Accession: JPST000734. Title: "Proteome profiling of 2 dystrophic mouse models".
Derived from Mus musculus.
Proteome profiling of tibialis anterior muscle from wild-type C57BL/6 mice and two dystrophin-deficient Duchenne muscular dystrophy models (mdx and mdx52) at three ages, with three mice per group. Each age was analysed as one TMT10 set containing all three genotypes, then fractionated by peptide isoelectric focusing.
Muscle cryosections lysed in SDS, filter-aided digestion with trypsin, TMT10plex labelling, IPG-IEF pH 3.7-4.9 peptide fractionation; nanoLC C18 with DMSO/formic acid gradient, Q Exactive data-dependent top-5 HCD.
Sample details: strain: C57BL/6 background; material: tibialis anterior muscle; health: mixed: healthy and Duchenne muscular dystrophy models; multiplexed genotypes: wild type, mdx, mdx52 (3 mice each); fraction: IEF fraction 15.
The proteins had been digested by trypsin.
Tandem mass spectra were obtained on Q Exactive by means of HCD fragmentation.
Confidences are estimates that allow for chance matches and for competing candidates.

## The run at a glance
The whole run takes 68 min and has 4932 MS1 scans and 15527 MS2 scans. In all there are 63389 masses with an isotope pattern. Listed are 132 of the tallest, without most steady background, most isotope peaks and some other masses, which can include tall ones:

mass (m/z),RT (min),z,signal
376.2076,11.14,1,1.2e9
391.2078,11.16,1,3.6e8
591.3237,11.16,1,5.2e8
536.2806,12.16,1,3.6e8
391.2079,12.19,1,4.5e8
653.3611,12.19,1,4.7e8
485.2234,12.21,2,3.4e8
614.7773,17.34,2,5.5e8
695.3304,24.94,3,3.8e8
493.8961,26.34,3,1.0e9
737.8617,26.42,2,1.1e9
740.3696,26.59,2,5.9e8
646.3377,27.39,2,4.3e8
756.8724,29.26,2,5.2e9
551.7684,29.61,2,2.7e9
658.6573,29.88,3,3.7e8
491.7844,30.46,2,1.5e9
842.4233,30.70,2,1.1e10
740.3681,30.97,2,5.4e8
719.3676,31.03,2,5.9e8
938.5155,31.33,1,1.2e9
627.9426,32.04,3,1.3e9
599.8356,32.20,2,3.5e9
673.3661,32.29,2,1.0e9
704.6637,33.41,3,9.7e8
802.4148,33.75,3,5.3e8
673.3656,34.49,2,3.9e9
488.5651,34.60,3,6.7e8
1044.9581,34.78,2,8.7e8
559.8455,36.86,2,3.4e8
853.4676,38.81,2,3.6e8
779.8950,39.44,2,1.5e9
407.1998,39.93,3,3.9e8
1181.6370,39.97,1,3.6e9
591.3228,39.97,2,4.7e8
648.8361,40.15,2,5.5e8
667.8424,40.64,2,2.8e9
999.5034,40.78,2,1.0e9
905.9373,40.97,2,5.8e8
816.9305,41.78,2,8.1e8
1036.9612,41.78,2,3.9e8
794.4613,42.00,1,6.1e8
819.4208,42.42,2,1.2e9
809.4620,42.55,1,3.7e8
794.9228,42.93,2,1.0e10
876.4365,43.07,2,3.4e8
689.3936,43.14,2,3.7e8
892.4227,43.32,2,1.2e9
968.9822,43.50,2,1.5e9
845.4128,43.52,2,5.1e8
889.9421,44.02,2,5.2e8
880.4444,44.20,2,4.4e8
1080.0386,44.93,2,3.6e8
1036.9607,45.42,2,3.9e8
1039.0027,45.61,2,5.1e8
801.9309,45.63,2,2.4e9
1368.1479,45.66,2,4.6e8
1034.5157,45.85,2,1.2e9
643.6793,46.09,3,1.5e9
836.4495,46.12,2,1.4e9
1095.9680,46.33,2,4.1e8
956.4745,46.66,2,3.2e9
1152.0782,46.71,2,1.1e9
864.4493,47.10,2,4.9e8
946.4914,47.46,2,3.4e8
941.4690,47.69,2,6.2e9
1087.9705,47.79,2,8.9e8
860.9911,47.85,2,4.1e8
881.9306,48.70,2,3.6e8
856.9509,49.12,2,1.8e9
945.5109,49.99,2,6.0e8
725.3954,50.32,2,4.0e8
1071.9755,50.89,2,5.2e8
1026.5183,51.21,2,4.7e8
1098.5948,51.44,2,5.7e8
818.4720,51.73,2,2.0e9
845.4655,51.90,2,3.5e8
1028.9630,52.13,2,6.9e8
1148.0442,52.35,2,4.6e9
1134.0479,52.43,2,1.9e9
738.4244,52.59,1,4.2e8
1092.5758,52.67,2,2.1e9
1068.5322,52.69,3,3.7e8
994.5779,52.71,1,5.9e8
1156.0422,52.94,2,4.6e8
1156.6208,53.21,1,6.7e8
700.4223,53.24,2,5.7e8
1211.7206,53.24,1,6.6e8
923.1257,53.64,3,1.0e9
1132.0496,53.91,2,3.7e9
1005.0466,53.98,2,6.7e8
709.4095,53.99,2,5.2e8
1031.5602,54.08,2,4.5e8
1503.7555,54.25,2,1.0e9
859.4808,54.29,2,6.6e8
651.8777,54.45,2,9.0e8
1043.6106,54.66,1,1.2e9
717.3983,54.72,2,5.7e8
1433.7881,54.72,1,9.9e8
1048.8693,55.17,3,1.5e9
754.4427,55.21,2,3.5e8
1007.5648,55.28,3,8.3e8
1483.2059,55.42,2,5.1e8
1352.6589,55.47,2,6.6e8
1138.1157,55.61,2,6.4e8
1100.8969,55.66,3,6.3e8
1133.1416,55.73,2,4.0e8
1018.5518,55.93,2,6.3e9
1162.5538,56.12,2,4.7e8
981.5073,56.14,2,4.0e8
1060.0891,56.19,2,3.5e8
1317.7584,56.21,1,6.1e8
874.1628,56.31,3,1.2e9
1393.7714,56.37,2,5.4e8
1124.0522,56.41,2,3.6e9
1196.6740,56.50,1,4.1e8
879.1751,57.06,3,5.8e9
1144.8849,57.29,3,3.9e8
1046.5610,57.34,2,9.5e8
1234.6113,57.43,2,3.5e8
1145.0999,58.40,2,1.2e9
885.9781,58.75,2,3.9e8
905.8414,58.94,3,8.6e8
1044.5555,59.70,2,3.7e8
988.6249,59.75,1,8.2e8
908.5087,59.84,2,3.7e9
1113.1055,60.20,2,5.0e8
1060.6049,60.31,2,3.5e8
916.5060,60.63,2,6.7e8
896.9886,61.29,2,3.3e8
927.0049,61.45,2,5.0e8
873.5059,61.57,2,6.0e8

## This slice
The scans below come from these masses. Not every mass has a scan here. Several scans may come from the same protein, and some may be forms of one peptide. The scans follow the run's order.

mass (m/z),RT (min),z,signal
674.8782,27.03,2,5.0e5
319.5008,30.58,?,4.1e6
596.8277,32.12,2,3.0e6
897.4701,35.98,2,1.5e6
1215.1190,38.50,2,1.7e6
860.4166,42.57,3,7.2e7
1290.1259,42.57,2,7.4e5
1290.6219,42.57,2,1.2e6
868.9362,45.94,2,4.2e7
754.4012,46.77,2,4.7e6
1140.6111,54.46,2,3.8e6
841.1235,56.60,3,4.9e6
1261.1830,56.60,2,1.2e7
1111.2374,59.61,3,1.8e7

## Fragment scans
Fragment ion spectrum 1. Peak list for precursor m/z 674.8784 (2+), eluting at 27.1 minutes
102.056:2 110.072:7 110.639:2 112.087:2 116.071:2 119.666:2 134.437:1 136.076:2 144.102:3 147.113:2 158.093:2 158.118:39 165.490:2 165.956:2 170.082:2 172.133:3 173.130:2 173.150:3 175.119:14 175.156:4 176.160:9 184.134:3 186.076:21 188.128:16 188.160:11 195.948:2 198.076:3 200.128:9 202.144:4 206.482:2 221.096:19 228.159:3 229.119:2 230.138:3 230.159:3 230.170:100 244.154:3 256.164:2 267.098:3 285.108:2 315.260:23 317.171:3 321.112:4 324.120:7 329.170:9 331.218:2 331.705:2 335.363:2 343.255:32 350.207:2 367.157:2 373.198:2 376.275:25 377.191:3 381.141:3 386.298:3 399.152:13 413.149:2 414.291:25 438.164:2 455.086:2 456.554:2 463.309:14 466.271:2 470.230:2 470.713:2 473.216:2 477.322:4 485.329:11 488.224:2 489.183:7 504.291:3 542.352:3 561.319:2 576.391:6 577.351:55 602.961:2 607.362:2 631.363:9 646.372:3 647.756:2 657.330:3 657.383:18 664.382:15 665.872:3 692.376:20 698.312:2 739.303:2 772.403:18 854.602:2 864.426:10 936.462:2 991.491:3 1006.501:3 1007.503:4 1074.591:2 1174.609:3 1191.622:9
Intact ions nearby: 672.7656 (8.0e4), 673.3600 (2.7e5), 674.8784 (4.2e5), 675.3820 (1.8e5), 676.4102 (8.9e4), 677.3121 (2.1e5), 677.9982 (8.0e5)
What it could be: {"[TMT6plex]-LAAGDN[Deamidated]NSK[TMT6plex]": 0.99}
Protein: Ras GTPase-activating-like protein IQGAP1 (Iqgap1, Q9JKF1)
Assignments: whole tag at 230.170 | a1 at 315.260 | b1 at 343.255 | y1 at 376.275 | a2 at 386.298 | b2 at 414.291 | y2 at 463.309 | b3 at 485.329 | b4 at 542.352 | y3 at 577.351 | b5 at 657.383 | prec-H2O^2+ at 665.872 | y4 at 692.376 | b6 at 772.403 | y6 at 864.426 | y8 at 1006.501 | y8 isotope at 1007.503

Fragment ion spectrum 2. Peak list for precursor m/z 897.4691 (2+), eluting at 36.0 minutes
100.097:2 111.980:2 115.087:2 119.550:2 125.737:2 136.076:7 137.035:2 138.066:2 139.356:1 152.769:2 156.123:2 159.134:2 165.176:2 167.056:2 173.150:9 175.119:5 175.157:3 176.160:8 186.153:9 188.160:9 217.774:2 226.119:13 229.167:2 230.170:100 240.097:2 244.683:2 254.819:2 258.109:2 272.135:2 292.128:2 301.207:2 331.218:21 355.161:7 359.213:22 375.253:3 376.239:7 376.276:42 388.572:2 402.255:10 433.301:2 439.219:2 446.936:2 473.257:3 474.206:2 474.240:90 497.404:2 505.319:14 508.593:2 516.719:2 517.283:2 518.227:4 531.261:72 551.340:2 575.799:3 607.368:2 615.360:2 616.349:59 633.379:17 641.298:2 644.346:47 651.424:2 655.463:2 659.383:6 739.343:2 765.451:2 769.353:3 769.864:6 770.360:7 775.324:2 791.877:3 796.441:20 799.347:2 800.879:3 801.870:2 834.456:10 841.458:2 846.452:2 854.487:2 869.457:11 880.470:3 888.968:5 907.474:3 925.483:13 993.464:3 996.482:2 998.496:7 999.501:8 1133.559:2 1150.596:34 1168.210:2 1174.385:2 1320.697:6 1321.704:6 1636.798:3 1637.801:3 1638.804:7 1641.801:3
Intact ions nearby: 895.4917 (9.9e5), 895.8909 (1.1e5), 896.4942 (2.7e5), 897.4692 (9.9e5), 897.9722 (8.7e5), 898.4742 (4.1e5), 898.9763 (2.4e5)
What it could be: {"[TMT6plex]-EN[Deamidated]GLPQEYQEK[TMT6plex]": 0.99}
Protein: Gamma-glutamylcyclotransferase (Ggct, Q9D7X8)
Assignments: imm Y at 136.076 | internal PQ at 226.119 | whole tag at 230.170 | internal QE-H2O at 240.097 | internal QE at 258.109 | internal YQ at 292.128 | a1 at 331.218 | internal PQE at 355.161 | b1 at 359.213 | y1 at 376.276 | b2 at 474.240 | y2 at 505.319 | internal PQEY at 518.227 | b3 at 531.261 | y7^2+ at 575.799 | y3-H2O at 615.360 | y3-NH3 at 616.349 | y3 at 633.379 | b4 at 644.346 | internal PQEYQE at 775.324 | y4 at 796.441 | a6 at 841.458 | b6 at 869.457 | y5-H2O at 907.474 | y5 at 925.483 | b7 at 998.496 | b7 isotope at 999.501 | y7-NH3 at 1133.559 | y7 at 1150.596 | y9 at 1320.697 | y9 isotope at 1321.704

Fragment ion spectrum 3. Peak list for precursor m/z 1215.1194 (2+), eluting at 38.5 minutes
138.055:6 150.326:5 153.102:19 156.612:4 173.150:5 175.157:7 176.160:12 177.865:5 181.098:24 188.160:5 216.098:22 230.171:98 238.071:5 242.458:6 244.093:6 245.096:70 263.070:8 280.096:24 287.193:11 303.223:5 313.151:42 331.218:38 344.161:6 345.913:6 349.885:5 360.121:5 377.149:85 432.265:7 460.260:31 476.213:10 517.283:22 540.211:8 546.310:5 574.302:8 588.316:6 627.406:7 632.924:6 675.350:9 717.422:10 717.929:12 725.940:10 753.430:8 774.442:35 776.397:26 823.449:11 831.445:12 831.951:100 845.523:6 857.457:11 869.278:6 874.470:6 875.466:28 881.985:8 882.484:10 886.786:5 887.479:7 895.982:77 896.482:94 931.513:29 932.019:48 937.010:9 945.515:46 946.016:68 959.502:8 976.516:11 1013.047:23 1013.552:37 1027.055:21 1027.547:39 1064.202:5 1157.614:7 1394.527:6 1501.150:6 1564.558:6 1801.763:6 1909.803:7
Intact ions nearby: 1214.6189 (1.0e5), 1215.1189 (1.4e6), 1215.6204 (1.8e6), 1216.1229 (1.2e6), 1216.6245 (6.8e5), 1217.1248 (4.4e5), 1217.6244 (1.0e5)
What it could be: unassigned

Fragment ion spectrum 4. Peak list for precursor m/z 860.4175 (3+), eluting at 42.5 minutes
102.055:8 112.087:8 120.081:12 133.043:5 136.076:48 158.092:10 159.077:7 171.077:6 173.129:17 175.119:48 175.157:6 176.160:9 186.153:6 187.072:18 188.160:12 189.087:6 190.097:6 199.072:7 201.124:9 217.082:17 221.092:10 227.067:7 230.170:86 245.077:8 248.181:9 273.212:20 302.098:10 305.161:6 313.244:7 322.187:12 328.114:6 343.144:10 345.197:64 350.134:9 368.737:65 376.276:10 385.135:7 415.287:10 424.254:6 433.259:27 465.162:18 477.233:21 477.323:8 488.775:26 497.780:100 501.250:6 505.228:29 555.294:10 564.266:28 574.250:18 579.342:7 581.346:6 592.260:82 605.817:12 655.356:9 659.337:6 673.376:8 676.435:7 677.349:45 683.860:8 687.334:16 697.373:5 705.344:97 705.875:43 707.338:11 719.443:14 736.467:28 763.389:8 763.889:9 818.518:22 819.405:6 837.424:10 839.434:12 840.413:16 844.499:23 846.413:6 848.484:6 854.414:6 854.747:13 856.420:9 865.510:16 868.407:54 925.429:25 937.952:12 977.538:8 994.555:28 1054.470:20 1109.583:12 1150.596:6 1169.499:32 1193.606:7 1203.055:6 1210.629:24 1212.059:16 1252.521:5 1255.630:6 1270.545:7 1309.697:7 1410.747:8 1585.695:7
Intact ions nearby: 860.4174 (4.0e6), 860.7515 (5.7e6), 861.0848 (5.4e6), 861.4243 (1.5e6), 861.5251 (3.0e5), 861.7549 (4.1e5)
What it could be: {"[TMT6plex]-DC[Carbamidomethyl]SIYGEDTVTDEEGK[TMT6plex]FR": 0.99}
Protein: BOS complex subunit NOMO1 (Nomo1, Q6GQT9)
Assignments: imm E at 102.055 | imm R-NH3 at 112.087 | imm F at 120.081 | imm C(cam) at 133.043 | imm Y at 136.076 | y1-NH3 at 158.092 | internal GE-CO at 159.077 | internal SI-CO at 173.129 | y1 at 175.119 | internal GE at 187.072 | internal DT-CO at 189.087 | internal DT-H2O at 199.072 | internal SI at 201.124 | internal DT at 217.082 | internal YG at 221.092 | internal ED-H2O at 227.067 | whole tag at 230.170 | internal ED at 245.077 | internal GED at 302.098 | y2-NH3 at 305.161 | y2 at 322.187 | b1 at 345.197 | internal YGE at 350.134 | y4^2+ at 368.737 | internal GK[TMT6plex] at 415.287 | y5-H2O^2+ at 424.254 | y5^2+ at 433.259 | internal YGED at 465.162 | a2 at 477.233 | y6-H2O^2+ at 488.775 | y6^2+ at 497.780 | b2 at 505.228 | y7^2+ at 555.294 | a3 at 564.266 | b3-H2O at 574.250 | b3 at 592.260 | y8^2+ at 605.817 | y9^2+ at 655.356 | internal EEGK[TMT6plex] at 673.376 | a4 at 677.349 | b4-H2O at 687.334 | b4 at 705.344 | y10^2+ at 705.875 | y4-NH3 at 719.443 | y4 at 736.467 | y11^2+ at 763.389 | y11^2+ isotope at 763.889 | y12-NH3^2+ at 819.405 | a5 at 840.413 | y5-NH3 at 848.484 | prec-H2O^3+ at 854.414 | prec-NH3^3+ at 854.747 | y13^2+ at 856.420 | y5 at 865.510 | b5 at 868.407 | b6 at 925.429 | y14^2+ at 937.952 | y6 at 994.555 | b7 at 1054.470 | y7 at 1109.583 | b8 at 1169.499 | y8-NH3 at 1193.606 | b17^2+ at 1203.055 | y8 at 1210.629 | b9 at 1270.545 | y9 at 1309.697 | y10 at 1410.747 | b12 at 1585.695

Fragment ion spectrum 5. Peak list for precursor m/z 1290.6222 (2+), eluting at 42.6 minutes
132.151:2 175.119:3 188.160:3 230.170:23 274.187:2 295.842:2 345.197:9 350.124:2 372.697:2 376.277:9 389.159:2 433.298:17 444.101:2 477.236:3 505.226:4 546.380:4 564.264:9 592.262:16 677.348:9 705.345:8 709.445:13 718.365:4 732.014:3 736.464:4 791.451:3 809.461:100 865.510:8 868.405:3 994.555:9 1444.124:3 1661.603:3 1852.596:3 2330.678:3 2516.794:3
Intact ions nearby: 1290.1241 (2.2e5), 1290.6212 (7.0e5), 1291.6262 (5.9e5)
What it could be: {"[TMT6plex]-DC[Carbamidomethyl]SIYGEDTVTDEEGK[TMT6plex]FR selected as M+1": 0.99}
Protein: BOS complex subunit NOMO1 (Nomo1, Q6GQT9)
Assignments: y1 at 175.119 | whole tag at 230.170 | b1 at 345.197 | a2 at 477.236 | b2 at 505.226 | a3 at 564.264 | b3 at 592.262 | a4 at 677.348 | b4 at 705.345 | y4 at 736.464 | y5 at 865.510 | b5 at 868.405 | y6 at 994.555

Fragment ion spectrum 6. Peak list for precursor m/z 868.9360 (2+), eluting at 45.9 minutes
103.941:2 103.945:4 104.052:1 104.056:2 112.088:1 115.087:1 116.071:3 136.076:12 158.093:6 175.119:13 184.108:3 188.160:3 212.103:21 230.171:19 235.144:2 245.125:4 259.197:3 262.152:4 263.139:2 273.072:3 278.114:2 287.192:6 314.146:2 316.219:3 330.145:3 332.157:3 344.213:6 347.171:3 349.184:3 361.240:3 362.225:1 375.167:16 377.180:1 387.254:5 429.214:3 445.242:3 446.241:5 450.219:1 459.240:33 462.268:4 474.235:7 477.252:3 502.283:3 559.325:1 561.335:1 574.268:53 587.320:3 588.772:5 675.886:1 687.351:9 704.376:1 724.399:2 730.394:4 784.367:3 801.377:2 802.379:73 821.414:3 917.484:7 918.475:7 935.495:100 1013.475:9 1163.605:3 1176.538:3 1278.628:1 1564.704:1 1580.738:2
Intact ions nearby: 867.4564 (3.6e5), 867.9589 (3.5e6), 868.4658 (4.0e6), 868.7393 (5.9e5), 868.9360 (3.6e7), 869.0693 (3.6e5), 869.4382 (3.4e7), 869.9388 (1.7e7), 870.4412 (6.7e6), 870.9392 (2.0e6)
What it could be: {"[TMT6plex]-GGDDLDPNYVLSSR": 0.99}
Protein: Creatine kinase M-type (Ckm, P07310) (or a close relative)
Assignments: imm R-NH3 at 112.088 | imm Y at 136.076 | y1-NH3 at 158.093 | y1 at 175.119 | internal PN-CO at 184.108 | internal PN at 212.103 | whole tag at 230.171 | internal YV-CO at 235.144 | y2-NH3 at 245.125 | a1 at 259.197 | y2 at 262.152 | internal YV at 263.139 | internal NY at 278.114 | b1 at 287.192 | a2 at 316.219 | y3-NH3 at 332.157 | b2 at 344.213 | y3 at 349.184 | internal PNY at 375.167 | internal NYV at 377.180 | y4-NH3 at 445.242 | b3 at 459.240 | y4 at 462.268 | internal PNYV at 474.235 | y5 at 561.335 | b4 at 574.268 | internal PNYVL at 587.320 | b5 at 687.351 | y6 at 724.399 | b6-H2O at 784.367 | b6 at 802.379 | y7-NH3 at 821.414 | y8-H2O at 917.484 | y8-NH3 at 918.475 | y8 at 935.495 | b8 at 1013.475 | y10 at 1163.605 | b9 at 1176.538 | y11 at 1278.628

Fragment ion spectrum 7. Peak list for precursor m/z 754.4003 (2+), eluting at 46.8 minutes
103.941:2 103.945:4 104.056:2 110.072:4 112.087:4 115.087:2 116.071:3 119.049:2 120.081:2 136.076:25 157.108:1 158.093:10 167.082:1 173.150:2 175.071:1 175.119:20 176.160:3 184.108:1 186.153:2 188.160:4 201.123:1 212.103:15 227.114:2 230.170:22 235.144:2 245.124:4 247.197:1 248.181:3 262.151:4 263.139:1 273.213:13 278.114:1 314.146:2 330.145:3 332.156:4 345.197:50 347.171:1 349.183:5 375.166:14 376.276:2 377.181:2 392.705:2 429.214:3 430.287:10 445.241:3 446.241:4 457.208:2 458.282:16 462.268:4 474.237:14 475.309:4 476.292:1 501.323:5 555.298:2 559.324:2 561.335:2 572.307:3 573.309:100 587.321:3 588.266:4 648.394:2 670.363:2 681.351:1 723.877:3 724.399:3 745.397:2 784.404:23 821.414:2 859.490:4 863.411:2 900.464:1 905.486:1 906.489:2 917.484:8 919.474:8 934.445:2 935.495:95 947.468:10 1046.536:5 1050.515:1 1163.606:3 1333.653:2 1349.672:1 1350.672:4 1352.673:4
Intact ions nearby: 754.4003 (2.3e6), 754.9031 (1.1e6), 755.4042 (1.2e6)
Against scan 6, the neutral mass is about 229.07 Da lighter. Recurring here: that scan's y1, y2, y3, y4, y5, y6, y8 and y10. Moved by the same mass: that scan's b4 to 345.197 (b1 here), b5 to 458.282 (b2 here), b6 to 573.309 (b3 here), b8 to 784.404 (b5 here), b9 to 947.468 (b6 here).
What it could be: {"[TMT6plex]-DLDPNYVLSSR": 0.99}
Protein: Creatine kinase M-type (Ckm, P07310) (or a close relative)
Assignments: imm R-NH3 at 112.087 | imm Y at 136.076 | y1-H2O at 157.108 | y1-NH3 at 158.093 | internal SS at 175.071 | y1 at 175.119 | internal PN-CO at 184.108 | internal LS at 201.123 | internal PN at 212.103 | whole tag at 230.170 | internal YV-CO at 235.144 | y2-NH3 at 245.124 | y2 at 262.151 | internal YV at 263.139 | internal NY at 278.114 | y3-NH3 at 332.156 | b1 at 345.197 | y3 at 349.183 | internal PNY at 375.166 | internal NYV at 377.181 | a2 at 430.287 | y4-NH3 at 445.241 | b2 at 458.282 | y4 at 462.268 | internal PNYV at 474.237 | b3-H2O at 555.298 | y5 at 561.335 | b3 at 573.309 | internal PNYVL at 587.321 | b4 at 670.363 | y6 at 724.399 | prec-H2O^2+ at 745.397 | b5 at 784.404 | y7-NH3 at 821.414 | y8-H2O at 917.484 | a6 at 919.474 | y8 at 935.495 | b6 at 947.468 | b7 at 1046.536 | y9 at 1050.515 | y10 at 1163.606

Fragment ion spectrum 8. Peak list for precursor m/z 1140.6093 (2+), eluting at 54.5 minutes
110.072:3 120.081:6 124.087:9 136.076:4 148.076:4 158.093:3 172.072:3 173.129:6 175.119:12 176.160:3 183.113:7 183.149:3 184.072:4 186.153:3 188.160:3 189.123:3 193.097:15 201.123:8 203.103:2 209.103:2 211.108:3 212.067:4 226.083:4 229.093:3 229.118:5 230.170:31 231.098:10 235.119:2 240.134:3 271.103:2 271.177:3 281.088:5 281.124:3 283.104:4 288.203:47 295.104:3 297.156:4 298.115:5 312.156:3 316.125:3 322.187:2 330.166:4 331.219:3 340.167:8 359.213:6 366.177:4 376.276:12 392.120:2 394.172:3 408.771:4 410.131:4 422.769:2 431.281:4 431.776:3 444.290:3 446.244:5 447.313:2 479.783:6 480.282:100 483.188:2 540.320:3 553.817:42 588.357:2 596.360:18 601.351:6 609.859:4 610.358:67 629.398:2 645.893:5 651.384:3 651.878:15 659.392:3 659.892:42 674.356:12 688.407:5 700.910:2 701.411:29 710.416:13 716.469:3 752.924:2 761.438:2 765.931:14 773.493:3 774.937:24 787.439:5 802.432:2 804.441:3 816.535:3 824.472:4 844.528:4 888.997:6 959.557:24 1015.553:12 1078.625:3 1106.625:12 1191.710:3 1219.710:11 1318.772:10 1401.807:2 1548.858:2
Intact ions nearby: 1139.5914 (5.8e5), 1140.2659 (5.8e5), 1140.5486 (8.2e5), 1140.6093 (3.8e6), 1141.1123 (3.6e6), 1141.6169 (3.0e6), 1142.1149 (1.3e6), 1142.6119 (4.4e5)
What it could be: {"[TMT6plex]-EK[TMT6plex]GADFLVTEVENGGSLG": 0.99}
Protein: Pyruvate kinase PKM (Pkm, P52480)
Assignments: imm F at 120.081 | y2 at 189.123 | internal NGG at 229.093 | whole tag at 230.170 | internal VTE-H2O at 312.156 | internal NGGS at 316.125 | internal VTE at 330.166 | a1 at 331.219 | b1 at 359.213 | internal K[TMT6plex]GAD at 601.351 | b9-H2O^2+ at 701.411 | b9^2+ at 710.416 | b2 at 716.469 | b10-H2O^2+ at 765.931 | b3 at 773.493 | b10^2+ at 774.937 | a4 at 816.535 | b11^2+ at 824.472 | b4 at 844.528 | b12^2+ at 888.997 | b5 at 959.557 | a6 at 1078.625 | b6 at 1106.625 | a7 at 1191.710 | b7 at 1219.710 | b8 at 1318.772 | b9-H2O at 1401.807 | b10 at 1548.858

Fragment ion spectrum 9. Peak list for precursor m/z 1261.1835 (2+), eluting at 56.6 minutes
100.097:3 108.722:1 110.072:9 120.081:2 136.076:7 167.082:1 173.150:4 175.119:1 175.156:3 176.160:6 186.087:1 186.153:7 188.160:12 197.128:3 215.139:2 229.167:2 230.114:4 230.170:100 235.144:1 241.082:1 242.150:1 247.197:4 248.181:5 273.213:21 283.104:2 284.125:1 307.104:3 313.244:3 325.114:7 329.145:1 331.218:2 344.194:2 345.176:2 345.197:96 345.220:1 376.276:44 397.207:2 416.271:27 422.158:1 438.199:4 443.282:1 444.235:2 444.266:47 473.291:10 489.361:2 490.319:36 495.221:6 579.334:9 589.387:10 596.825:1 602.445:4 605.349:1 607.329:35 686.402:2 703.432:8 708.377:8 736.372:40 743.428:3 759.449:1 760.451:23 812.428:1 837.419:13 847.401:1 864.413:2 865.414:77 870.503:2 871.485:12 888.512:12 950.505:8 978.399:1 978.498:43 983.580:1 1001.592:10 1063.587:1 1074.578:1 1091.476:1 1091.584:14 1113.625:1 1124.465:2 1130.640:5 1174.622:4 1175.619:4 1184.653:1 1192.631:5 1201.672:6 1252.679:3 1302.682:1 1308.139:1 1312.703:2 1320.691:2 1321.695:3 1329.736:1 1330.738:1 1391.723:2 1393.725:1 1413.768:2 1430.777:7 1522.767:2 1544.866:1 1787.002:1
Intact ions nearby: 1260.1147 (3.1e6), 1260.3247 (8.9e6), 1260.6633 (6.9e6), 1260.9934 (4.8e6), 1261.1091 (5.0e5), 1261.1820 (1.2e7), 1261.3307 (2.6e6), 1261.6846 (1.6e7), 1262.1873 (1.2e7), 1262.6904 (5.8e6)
What it could be: {"[TMT6plex]-DVYEELLTQAEIQGNVNK[TMT6plex]": 0.99}
Protein: Ras GTPase-activating-like protein IQGAP1 (Iqgap1, Q9JKF1)
Assignments: imm Y at 136.076 | internal QG at 186.087 | internal LT-H2O at 197.128 | internal LT at 215.139 | internal TQ at 230.114 | whole tag at 230.170 | internal IQ at 242.150 | internal QAE at 329.145 | b1 at 345.197 | y1 at 376.276 | a2 at 416.271 | internal YEE at 422.158 | b2 at 444.266 | y2-NH3 at 473.291 | y2 at 490.319 | a3 at 579.334 | y3 at 589.387 | b3 at 607.329 | y4-NH3 at 686.402 | y4 at 703.432 | a4 at 708.377 | b4 at 736.372 | y5-NH3 at 743.428 | y5 at 760.451 | a5 at 837.419 | b5-H2O at 847.401 | b5 at 865.414 | y6-NH3 at 871.485 | y6 at 888.512 | a6 at 950.505 | b6 at 978.498 | y7 at 1001.592 | a7 at 1063.587 | b7 at 1091.584 | y8 at 1130.640 | b8-H2O at 1174.622 | b8-H2O isotope at 1175.619 | y9-NH3 at 1184.653 | b8 at 1192.631 | y9 at 1201.672 | prec-NH3^2+ at 1252.679 | b9-H2O at 1302.682 | y10-NH3 at 1312.703 | b9 at 1320.691 | b9 isotope at 1321.695 | y10 at 1329.736 | y10 isotope at 1330.738 | b10 at 1391.723 | y11 at 1430.777

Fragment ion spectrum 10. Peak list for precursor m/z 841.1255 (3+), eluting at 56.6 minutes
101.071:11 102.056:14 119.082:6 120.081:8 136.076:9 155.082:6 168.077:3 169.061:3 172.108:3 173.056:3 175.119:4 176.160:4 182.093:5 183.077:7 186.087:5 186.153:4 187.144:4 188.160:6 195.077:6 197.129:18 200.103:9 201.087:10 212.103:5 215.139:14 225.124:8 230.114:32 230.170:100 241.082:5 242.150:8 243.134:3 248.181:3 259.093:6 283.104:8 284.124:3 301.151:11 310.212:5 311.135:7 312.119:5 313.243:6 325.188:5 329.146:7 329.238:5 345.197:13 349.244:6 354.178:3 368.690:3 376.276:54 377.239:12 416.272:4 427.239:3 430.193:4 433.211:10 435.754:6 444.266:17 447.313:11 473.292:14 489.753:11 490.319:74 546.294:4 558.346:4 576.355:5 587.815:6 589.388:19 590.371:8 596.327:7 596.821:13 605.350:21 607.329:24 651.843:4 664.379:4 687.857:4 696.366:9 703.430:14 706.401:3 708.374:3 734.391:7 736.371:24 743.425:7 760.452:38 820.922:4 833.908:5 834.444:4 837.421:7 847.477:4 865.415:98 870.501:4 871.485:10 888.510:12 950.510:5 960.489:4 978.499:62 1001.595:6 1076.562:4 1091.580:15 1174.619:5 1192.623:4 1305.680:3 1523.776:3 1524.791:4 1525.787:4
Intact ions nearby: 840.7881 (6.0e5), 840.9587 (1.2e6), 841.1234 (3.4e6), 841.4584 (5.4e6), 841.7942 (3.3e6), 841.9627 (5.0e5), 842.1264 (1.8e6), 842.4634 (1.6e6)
The same neutral mass as scan 9, at another charge and at about the same time. Recurring here: scan 9's b8, y1, y2, y3, y4, y5, y6 and y7.
What it could be: {"[TMT6plex]-DVYEELLTQAEIQGNVNK[TMT6plex]": 0.99}
Protein: Ras GTPase-activating-like protein IQGAP1 (Iqgap1, Q9JKF1)
Assignments: imm Q at 101.071 | imm E at 102.056 | imm Y at 136.076 | internal QA-CO at 172.108 | internal AE-H2O at 183.077 | internal QG at 186.087 | internal LT-CO at 187.144 | internal LT-H2O at 197.129 | internal QA at 200.103 | internal AE at 201.087 | internal TQ-H2O at 212.103 | internal LT at 215.139 | internal EL-H2O at 225.124 | internal TQ at 230.114 | whole tag at 230.170 | internal EE-H2O at 241.082 | internal IQ at 242.150 | internal EL at 243.134 | internal EE at 259.093 | internal TQA at 301.151 | internal QAE-H2O at 311.135 | internal QAE at 329.146 | b1 at 345.197 | y1 at 376.276 | a2 at 416.272 | internal TQAE at 430.193 | b2 at 444.266 | y2-NH3 at 473.292 | y2 at 490.319 | y3 at 589.388 | b3 at 607.329 | y4 at 703.430 | a4 at 708.374 | b4 at 736.371 | y5-NH3 at 743.425 | y5 at 760.452 | a5 at 837.421 | b5 at 865.415 | y6-NH3 at 871.485 | y6 at 888.510 | a6 at 950.510 | b6-H2O at 960.489 | b6 at 978.499 | y7 at 1001.595 | b7 at 1091.580 | b8-H2O at 1174.619 | b8 at 1192.623

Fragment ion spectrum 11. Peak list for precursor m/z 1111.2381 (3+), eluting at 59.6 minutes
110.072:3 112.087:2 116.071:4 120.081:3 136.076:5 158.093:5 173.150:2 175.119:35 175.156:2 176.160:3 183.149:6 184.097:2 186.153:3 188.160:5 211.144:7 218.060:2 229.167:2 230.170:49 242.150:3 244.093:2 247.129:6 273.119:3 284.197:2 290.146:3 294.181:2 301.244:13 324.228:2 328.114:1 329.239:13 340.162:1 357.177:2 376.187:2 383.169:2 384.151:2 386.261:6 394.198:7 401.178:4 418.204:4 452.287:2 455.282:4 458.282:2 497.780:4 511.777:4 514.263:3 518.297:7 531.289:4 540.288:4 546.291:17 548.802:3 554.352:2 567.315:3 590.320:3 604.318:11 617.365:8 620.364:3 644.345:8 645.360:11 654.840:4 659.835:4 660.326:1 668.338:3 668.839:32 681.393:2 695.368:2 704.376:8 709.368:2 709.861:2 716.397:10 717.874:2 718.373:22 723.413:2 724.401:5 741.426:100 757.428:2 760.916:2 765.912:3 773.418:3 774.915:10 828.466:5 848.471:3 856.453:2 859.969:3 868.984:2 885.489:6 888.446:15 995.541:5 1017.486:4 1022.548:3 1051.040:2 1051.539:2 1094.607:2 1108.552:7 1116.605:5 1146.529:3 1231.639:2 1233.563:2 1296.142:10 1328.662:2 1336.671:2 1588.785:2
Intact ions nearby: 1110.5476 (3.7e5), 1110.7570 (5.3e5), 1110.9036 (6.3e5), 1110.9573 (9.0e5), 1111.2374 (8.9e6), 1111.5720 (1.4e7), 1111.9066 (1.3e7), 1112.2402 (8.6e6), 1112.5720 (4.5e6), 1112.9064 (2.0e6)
What it could be: {"[TMT6plex]-VGC[Carbamidomethyl]VAGDEESYTVFK[TMT6plex]DLFDPIIQDR": 0.99}
Protein: Creatine kinase M-type (Ckm, P07310)
Assignments: imm R-NH3 at 112.087 | imm F at 120.081 | imm Y at 136.076 | y1-NH3 at 158.093 | y1 at 175.119 | internal PI-CO at 183.149 | internal PI at 211.144 | internal GC[Carbamidomethyl] at 218.060 | whole tag at 230.170 | internal IQ at 242.150 | internal QD at 244.093 | y2-NH3 at 273.119 | y2 at 290.146 | a1 at 301.244 | internal PII at 324.228 | b1 at 329.239 | internal IQD at 357.177 | internal DLF at 376.187 | b2 at 386.261 | y3-NH3 at 401.178 | y3 at 418.204 | internal PIIQ at 452.287 | y4-NH3 at 514.263 | a3 at 518.297 | y4 at 531.289 | b3 at 546.291 | internal PIIQD at 567.315 | a4 at 617.365 | internal FK[TMT6plex]D at 620.364 | b4 at 645.360 | b5 at 716.397 | y6-H2O at 723.413 | y6-NH3 at 724.401 | y6 at 741.426 | b6 at 773.418 | y7 at 856.453 | y12-NH3^2+ at 859.969 | b7 at 888.446 | b8 at 1017.486 | b15^2+ at 1051.040 | b15^2+ isotope at 1051.539 | b16^2+ at 1108.552 | y9 at 1116.605 | b9 at 1146.529 | y10 at 1231.639 | b10 at 1233.563 | b19^2+ at 1296.142

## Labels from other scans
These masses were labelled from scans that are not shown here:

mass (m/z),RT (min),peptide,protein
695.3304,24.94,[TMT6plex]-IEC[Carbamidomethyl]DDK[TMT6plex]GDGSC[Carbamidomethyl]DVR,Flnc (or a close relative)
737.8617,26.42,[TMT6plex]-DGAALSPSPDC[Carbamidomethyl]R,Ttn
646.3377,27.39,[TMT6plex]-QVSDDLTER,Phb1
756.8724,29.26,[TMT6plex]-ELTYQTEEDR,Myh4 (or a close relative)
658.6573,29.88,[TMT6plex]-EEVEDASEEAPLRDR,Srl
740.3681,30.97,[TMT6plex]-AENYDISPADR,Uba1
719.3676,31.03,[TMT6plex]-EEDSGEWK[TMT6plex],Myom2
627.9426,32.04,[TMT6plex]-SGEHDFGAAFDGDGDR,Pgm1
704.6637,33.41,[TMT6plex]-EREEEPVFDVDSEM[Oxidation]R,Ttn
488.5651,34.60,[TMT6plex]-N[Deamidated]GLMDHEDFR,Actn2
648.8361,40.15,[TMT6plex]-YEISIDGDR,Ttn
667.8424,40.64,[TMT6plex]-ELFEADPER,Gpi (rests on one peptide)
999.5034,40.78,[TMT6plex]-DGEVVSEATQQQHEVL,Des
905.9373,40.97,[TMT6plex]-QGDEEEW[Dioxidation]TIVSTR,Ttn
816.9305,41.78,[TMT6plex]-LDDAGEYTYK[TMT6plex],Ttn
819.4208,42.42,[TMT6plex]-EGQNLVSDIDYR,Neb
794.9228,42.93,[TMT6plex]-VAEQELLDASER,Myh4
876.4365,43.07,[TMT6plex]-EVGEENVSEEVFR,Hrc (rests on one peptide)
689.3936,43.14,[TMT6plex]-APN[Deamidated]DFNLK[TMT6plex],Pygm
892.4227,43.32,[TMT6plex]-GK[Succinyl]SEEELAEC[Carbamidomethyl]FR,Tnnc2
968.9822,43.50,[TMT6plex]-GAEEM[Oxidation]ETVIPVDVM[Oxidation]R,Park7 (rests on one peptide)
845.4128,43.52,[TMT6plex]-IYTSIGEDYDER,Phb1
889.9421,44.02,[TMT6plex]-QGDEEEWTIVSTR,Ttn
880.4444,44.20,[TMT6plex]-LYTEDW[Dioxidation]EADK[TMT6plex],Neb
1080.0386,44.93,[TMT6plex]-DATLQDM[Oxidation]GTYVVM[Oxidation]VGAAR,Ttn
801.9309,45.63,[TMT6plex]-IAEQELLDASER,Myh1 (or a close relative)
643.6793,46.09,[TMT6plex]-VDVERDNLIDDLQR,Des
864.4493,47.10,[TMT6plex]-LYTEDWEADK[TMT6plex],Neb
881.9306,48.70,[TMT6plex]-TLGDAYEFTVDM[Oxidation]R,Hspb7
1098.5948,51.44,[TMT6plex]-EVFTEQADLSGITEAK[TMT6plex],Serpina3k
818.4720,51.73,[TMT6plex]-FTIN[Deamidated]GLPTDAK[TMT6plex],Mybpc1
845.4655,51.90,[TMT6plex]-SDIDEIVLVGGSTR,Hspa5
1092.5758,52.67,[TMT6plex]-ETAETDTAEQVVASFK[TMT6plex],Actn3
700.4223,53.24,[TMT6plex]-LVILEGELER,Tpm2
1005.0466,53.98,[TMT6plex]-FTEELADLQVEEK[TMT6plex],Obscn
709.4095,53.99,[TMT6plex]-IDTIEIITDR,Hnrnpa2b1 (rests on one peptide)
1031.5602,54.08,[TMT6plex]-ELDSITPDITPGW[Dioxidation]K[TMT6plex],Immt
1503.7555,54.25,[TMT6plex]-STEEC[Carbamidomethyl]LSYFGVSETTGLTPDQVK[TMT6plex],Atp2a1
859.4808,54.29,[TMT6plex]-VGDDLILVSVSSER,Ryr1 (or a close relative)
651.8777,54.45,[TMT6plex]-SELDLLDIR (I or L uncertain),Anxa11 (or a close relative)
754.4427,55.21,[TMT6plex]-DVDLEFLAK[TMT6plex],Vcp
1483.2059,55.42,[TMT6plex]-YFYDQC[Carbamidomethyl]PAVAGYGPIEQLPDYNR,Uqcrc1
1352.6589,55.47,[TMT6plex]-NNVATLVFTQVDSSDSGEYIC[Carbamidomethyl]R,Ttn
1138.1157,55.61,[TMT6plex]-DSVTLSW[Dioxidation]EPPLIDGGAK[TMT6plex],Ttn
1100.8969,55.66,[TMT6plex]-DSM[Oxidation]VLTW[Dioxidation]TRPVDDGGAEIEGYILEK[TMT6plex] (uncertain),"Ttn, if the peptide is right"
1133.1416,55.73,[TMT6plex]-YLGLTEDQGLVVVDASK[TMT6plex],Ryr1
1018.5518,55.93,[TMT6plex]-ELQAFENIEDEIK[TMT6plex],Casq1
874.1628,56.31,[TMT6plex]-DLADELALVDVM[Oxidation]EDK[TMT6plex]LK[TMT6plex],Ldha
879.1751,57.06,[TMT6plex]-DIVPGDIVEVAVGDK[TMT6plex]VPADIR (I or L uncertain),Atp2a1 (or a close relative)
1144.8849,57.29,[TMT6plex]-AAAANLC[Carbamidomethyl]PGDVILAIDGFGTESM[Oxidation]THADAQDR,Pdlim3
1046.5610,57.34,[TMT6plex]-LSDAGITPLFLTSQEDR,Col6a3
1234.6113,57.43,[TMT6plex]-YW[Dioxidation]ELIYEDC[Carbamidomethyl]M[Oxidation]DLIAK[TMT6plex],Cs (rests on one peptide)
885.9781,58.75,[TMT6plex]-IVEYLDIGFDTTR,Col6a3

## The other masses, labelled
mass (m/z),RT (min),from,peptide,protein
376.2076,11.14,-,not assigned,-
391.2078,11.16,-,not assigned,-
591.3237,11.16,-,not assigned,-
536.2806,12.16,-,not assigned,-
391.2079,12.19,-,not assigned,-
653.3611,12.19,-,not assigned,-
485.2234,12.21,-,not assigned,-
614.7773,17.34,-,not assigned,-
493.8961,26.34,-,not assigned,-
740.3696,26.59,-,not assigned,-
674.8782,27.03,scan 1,[TMT6plex]-LAAGDN[Deamidated]NSK[TMT6plex],Iqgap1
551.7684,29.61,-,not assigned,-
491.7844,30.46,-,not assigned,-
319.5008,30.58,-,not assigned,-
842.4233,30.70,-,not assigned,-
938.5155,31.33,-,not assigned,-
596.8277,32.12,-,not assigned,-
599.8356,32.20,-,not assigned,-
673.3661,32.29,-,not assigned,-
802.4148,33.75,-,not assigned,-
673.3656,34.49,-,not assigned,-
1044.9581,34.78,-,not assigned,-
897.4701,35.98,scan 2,[TMT6plex]-EN[Deamidated]GLPQEYQEK[TMT6plex],Ggct
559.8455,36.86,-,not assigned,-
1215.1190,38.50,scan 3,not assigned,-
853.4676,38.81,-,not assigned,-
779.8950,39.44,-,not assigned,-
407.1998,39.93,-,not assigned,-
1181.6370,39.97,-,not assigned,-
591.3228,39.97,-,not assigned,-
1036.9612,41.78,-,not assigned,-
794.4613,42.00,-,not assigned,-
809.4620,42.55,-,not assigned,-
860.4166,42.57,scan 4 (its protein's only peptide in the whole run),[TMT6plex]-DC[Carbamidomethyl]SIYGEDTVTDEEGK[TMT6plex]FR,Nomo1 (rests on one peptide)
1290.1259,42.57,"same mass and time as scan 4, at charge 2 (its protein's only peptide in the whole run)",[TMT6plex]-DC[Carbamidomethyl]SIYGEDTVTDEEGK[TMT6plex]FR,Nomo1 (rests on one peptide)
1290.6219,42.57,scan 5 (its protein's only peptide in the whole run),[TMT6plex]-DC[Carbamidomethyl]SIYGEDTVTDEEGK[TMT6plex]FR selected as M+1,Nomo1 (rests on one peptide)
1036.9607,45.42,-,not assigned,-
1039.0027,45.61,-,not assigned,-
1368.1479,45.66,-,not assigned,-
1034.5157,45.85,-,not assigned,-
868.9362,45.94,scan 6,[TMT6plex]-GGDDLDPNYVLSSR,Ckm (or a close relative)
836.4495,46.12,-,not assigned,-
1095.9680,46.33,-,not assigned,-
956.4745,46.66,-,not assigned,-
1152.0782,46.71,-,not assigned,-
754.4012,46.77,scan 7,[TMT6plex]-DLDPNYVLSSR,Ckm (or a close relative)
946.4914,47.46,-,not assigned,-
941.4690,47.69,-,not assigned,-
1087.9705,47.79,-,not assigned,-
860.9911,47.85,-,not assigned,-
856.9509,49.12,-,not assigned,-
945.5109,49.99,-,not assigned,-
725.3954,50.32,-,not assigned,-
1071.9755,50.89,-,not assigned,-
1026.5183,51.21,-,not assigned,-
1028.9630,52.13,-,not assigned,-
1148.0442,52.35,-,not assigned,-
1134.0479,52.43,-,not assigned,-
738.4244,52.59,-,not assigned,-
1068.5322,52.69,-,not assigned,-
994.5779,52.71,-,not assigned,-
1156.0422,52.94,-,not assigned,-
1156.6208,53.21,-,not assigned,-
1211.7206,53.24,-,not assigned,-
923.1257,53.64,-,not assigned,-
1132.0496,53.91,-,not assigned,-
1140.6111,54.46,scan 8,[TMT6plex]-EK[TMT6plex]GADFLVTEVENGGSLG,Pkm
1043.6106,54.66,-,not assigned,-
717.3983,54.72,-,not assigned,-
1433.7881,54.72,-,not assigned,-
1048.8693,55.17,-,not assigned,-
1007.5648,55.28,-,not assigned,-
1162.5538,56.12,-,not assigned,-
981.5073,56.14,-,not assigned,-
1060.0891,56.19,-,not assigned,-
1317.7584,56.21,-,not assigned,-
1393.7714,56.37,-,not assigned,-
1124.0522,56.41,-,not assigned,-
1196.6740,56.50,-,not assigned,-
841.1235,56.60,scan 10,[TMT6plex]-DVYEELLTQAEIQGNVNK[TMT6plex],Iqgap1
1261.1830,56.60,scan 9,[TMT6plex]-DVYEELLTQAEIQGNVNK[TMT6plex],Iqgap1
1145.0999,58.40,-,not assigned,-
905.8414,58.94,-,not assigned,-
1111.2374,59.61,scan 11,[TMT6plex]-VGC[Carbamidomethyl]VAGDEESYTVFK[TMT6plex]DLFDPIIQDR,Ckm
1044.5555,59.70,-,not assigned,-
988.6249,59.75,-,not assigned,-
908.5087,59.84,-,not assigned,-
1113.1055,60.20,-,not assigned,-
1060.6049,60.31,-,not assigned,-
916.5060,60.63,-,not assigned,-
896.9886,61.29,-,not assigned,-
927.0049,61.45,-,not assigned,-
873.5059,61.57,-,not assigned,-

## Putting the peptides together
- Scans 1, 9 and 10: 2 peptides of Ras GTPase-activating-like protein IQGAP1 (Iqgap1, Q9JKF1). These scans cover residues 285-302 and 676-684 of its 1657 residues.
- Scans 6, 7 and 11: 3 peptides of Creatine kinase M-type (Ckm, P07310). These scans cover residues 72-96 and 117-130 of its 381 residues. 2 of the peptides could also come from a close relative.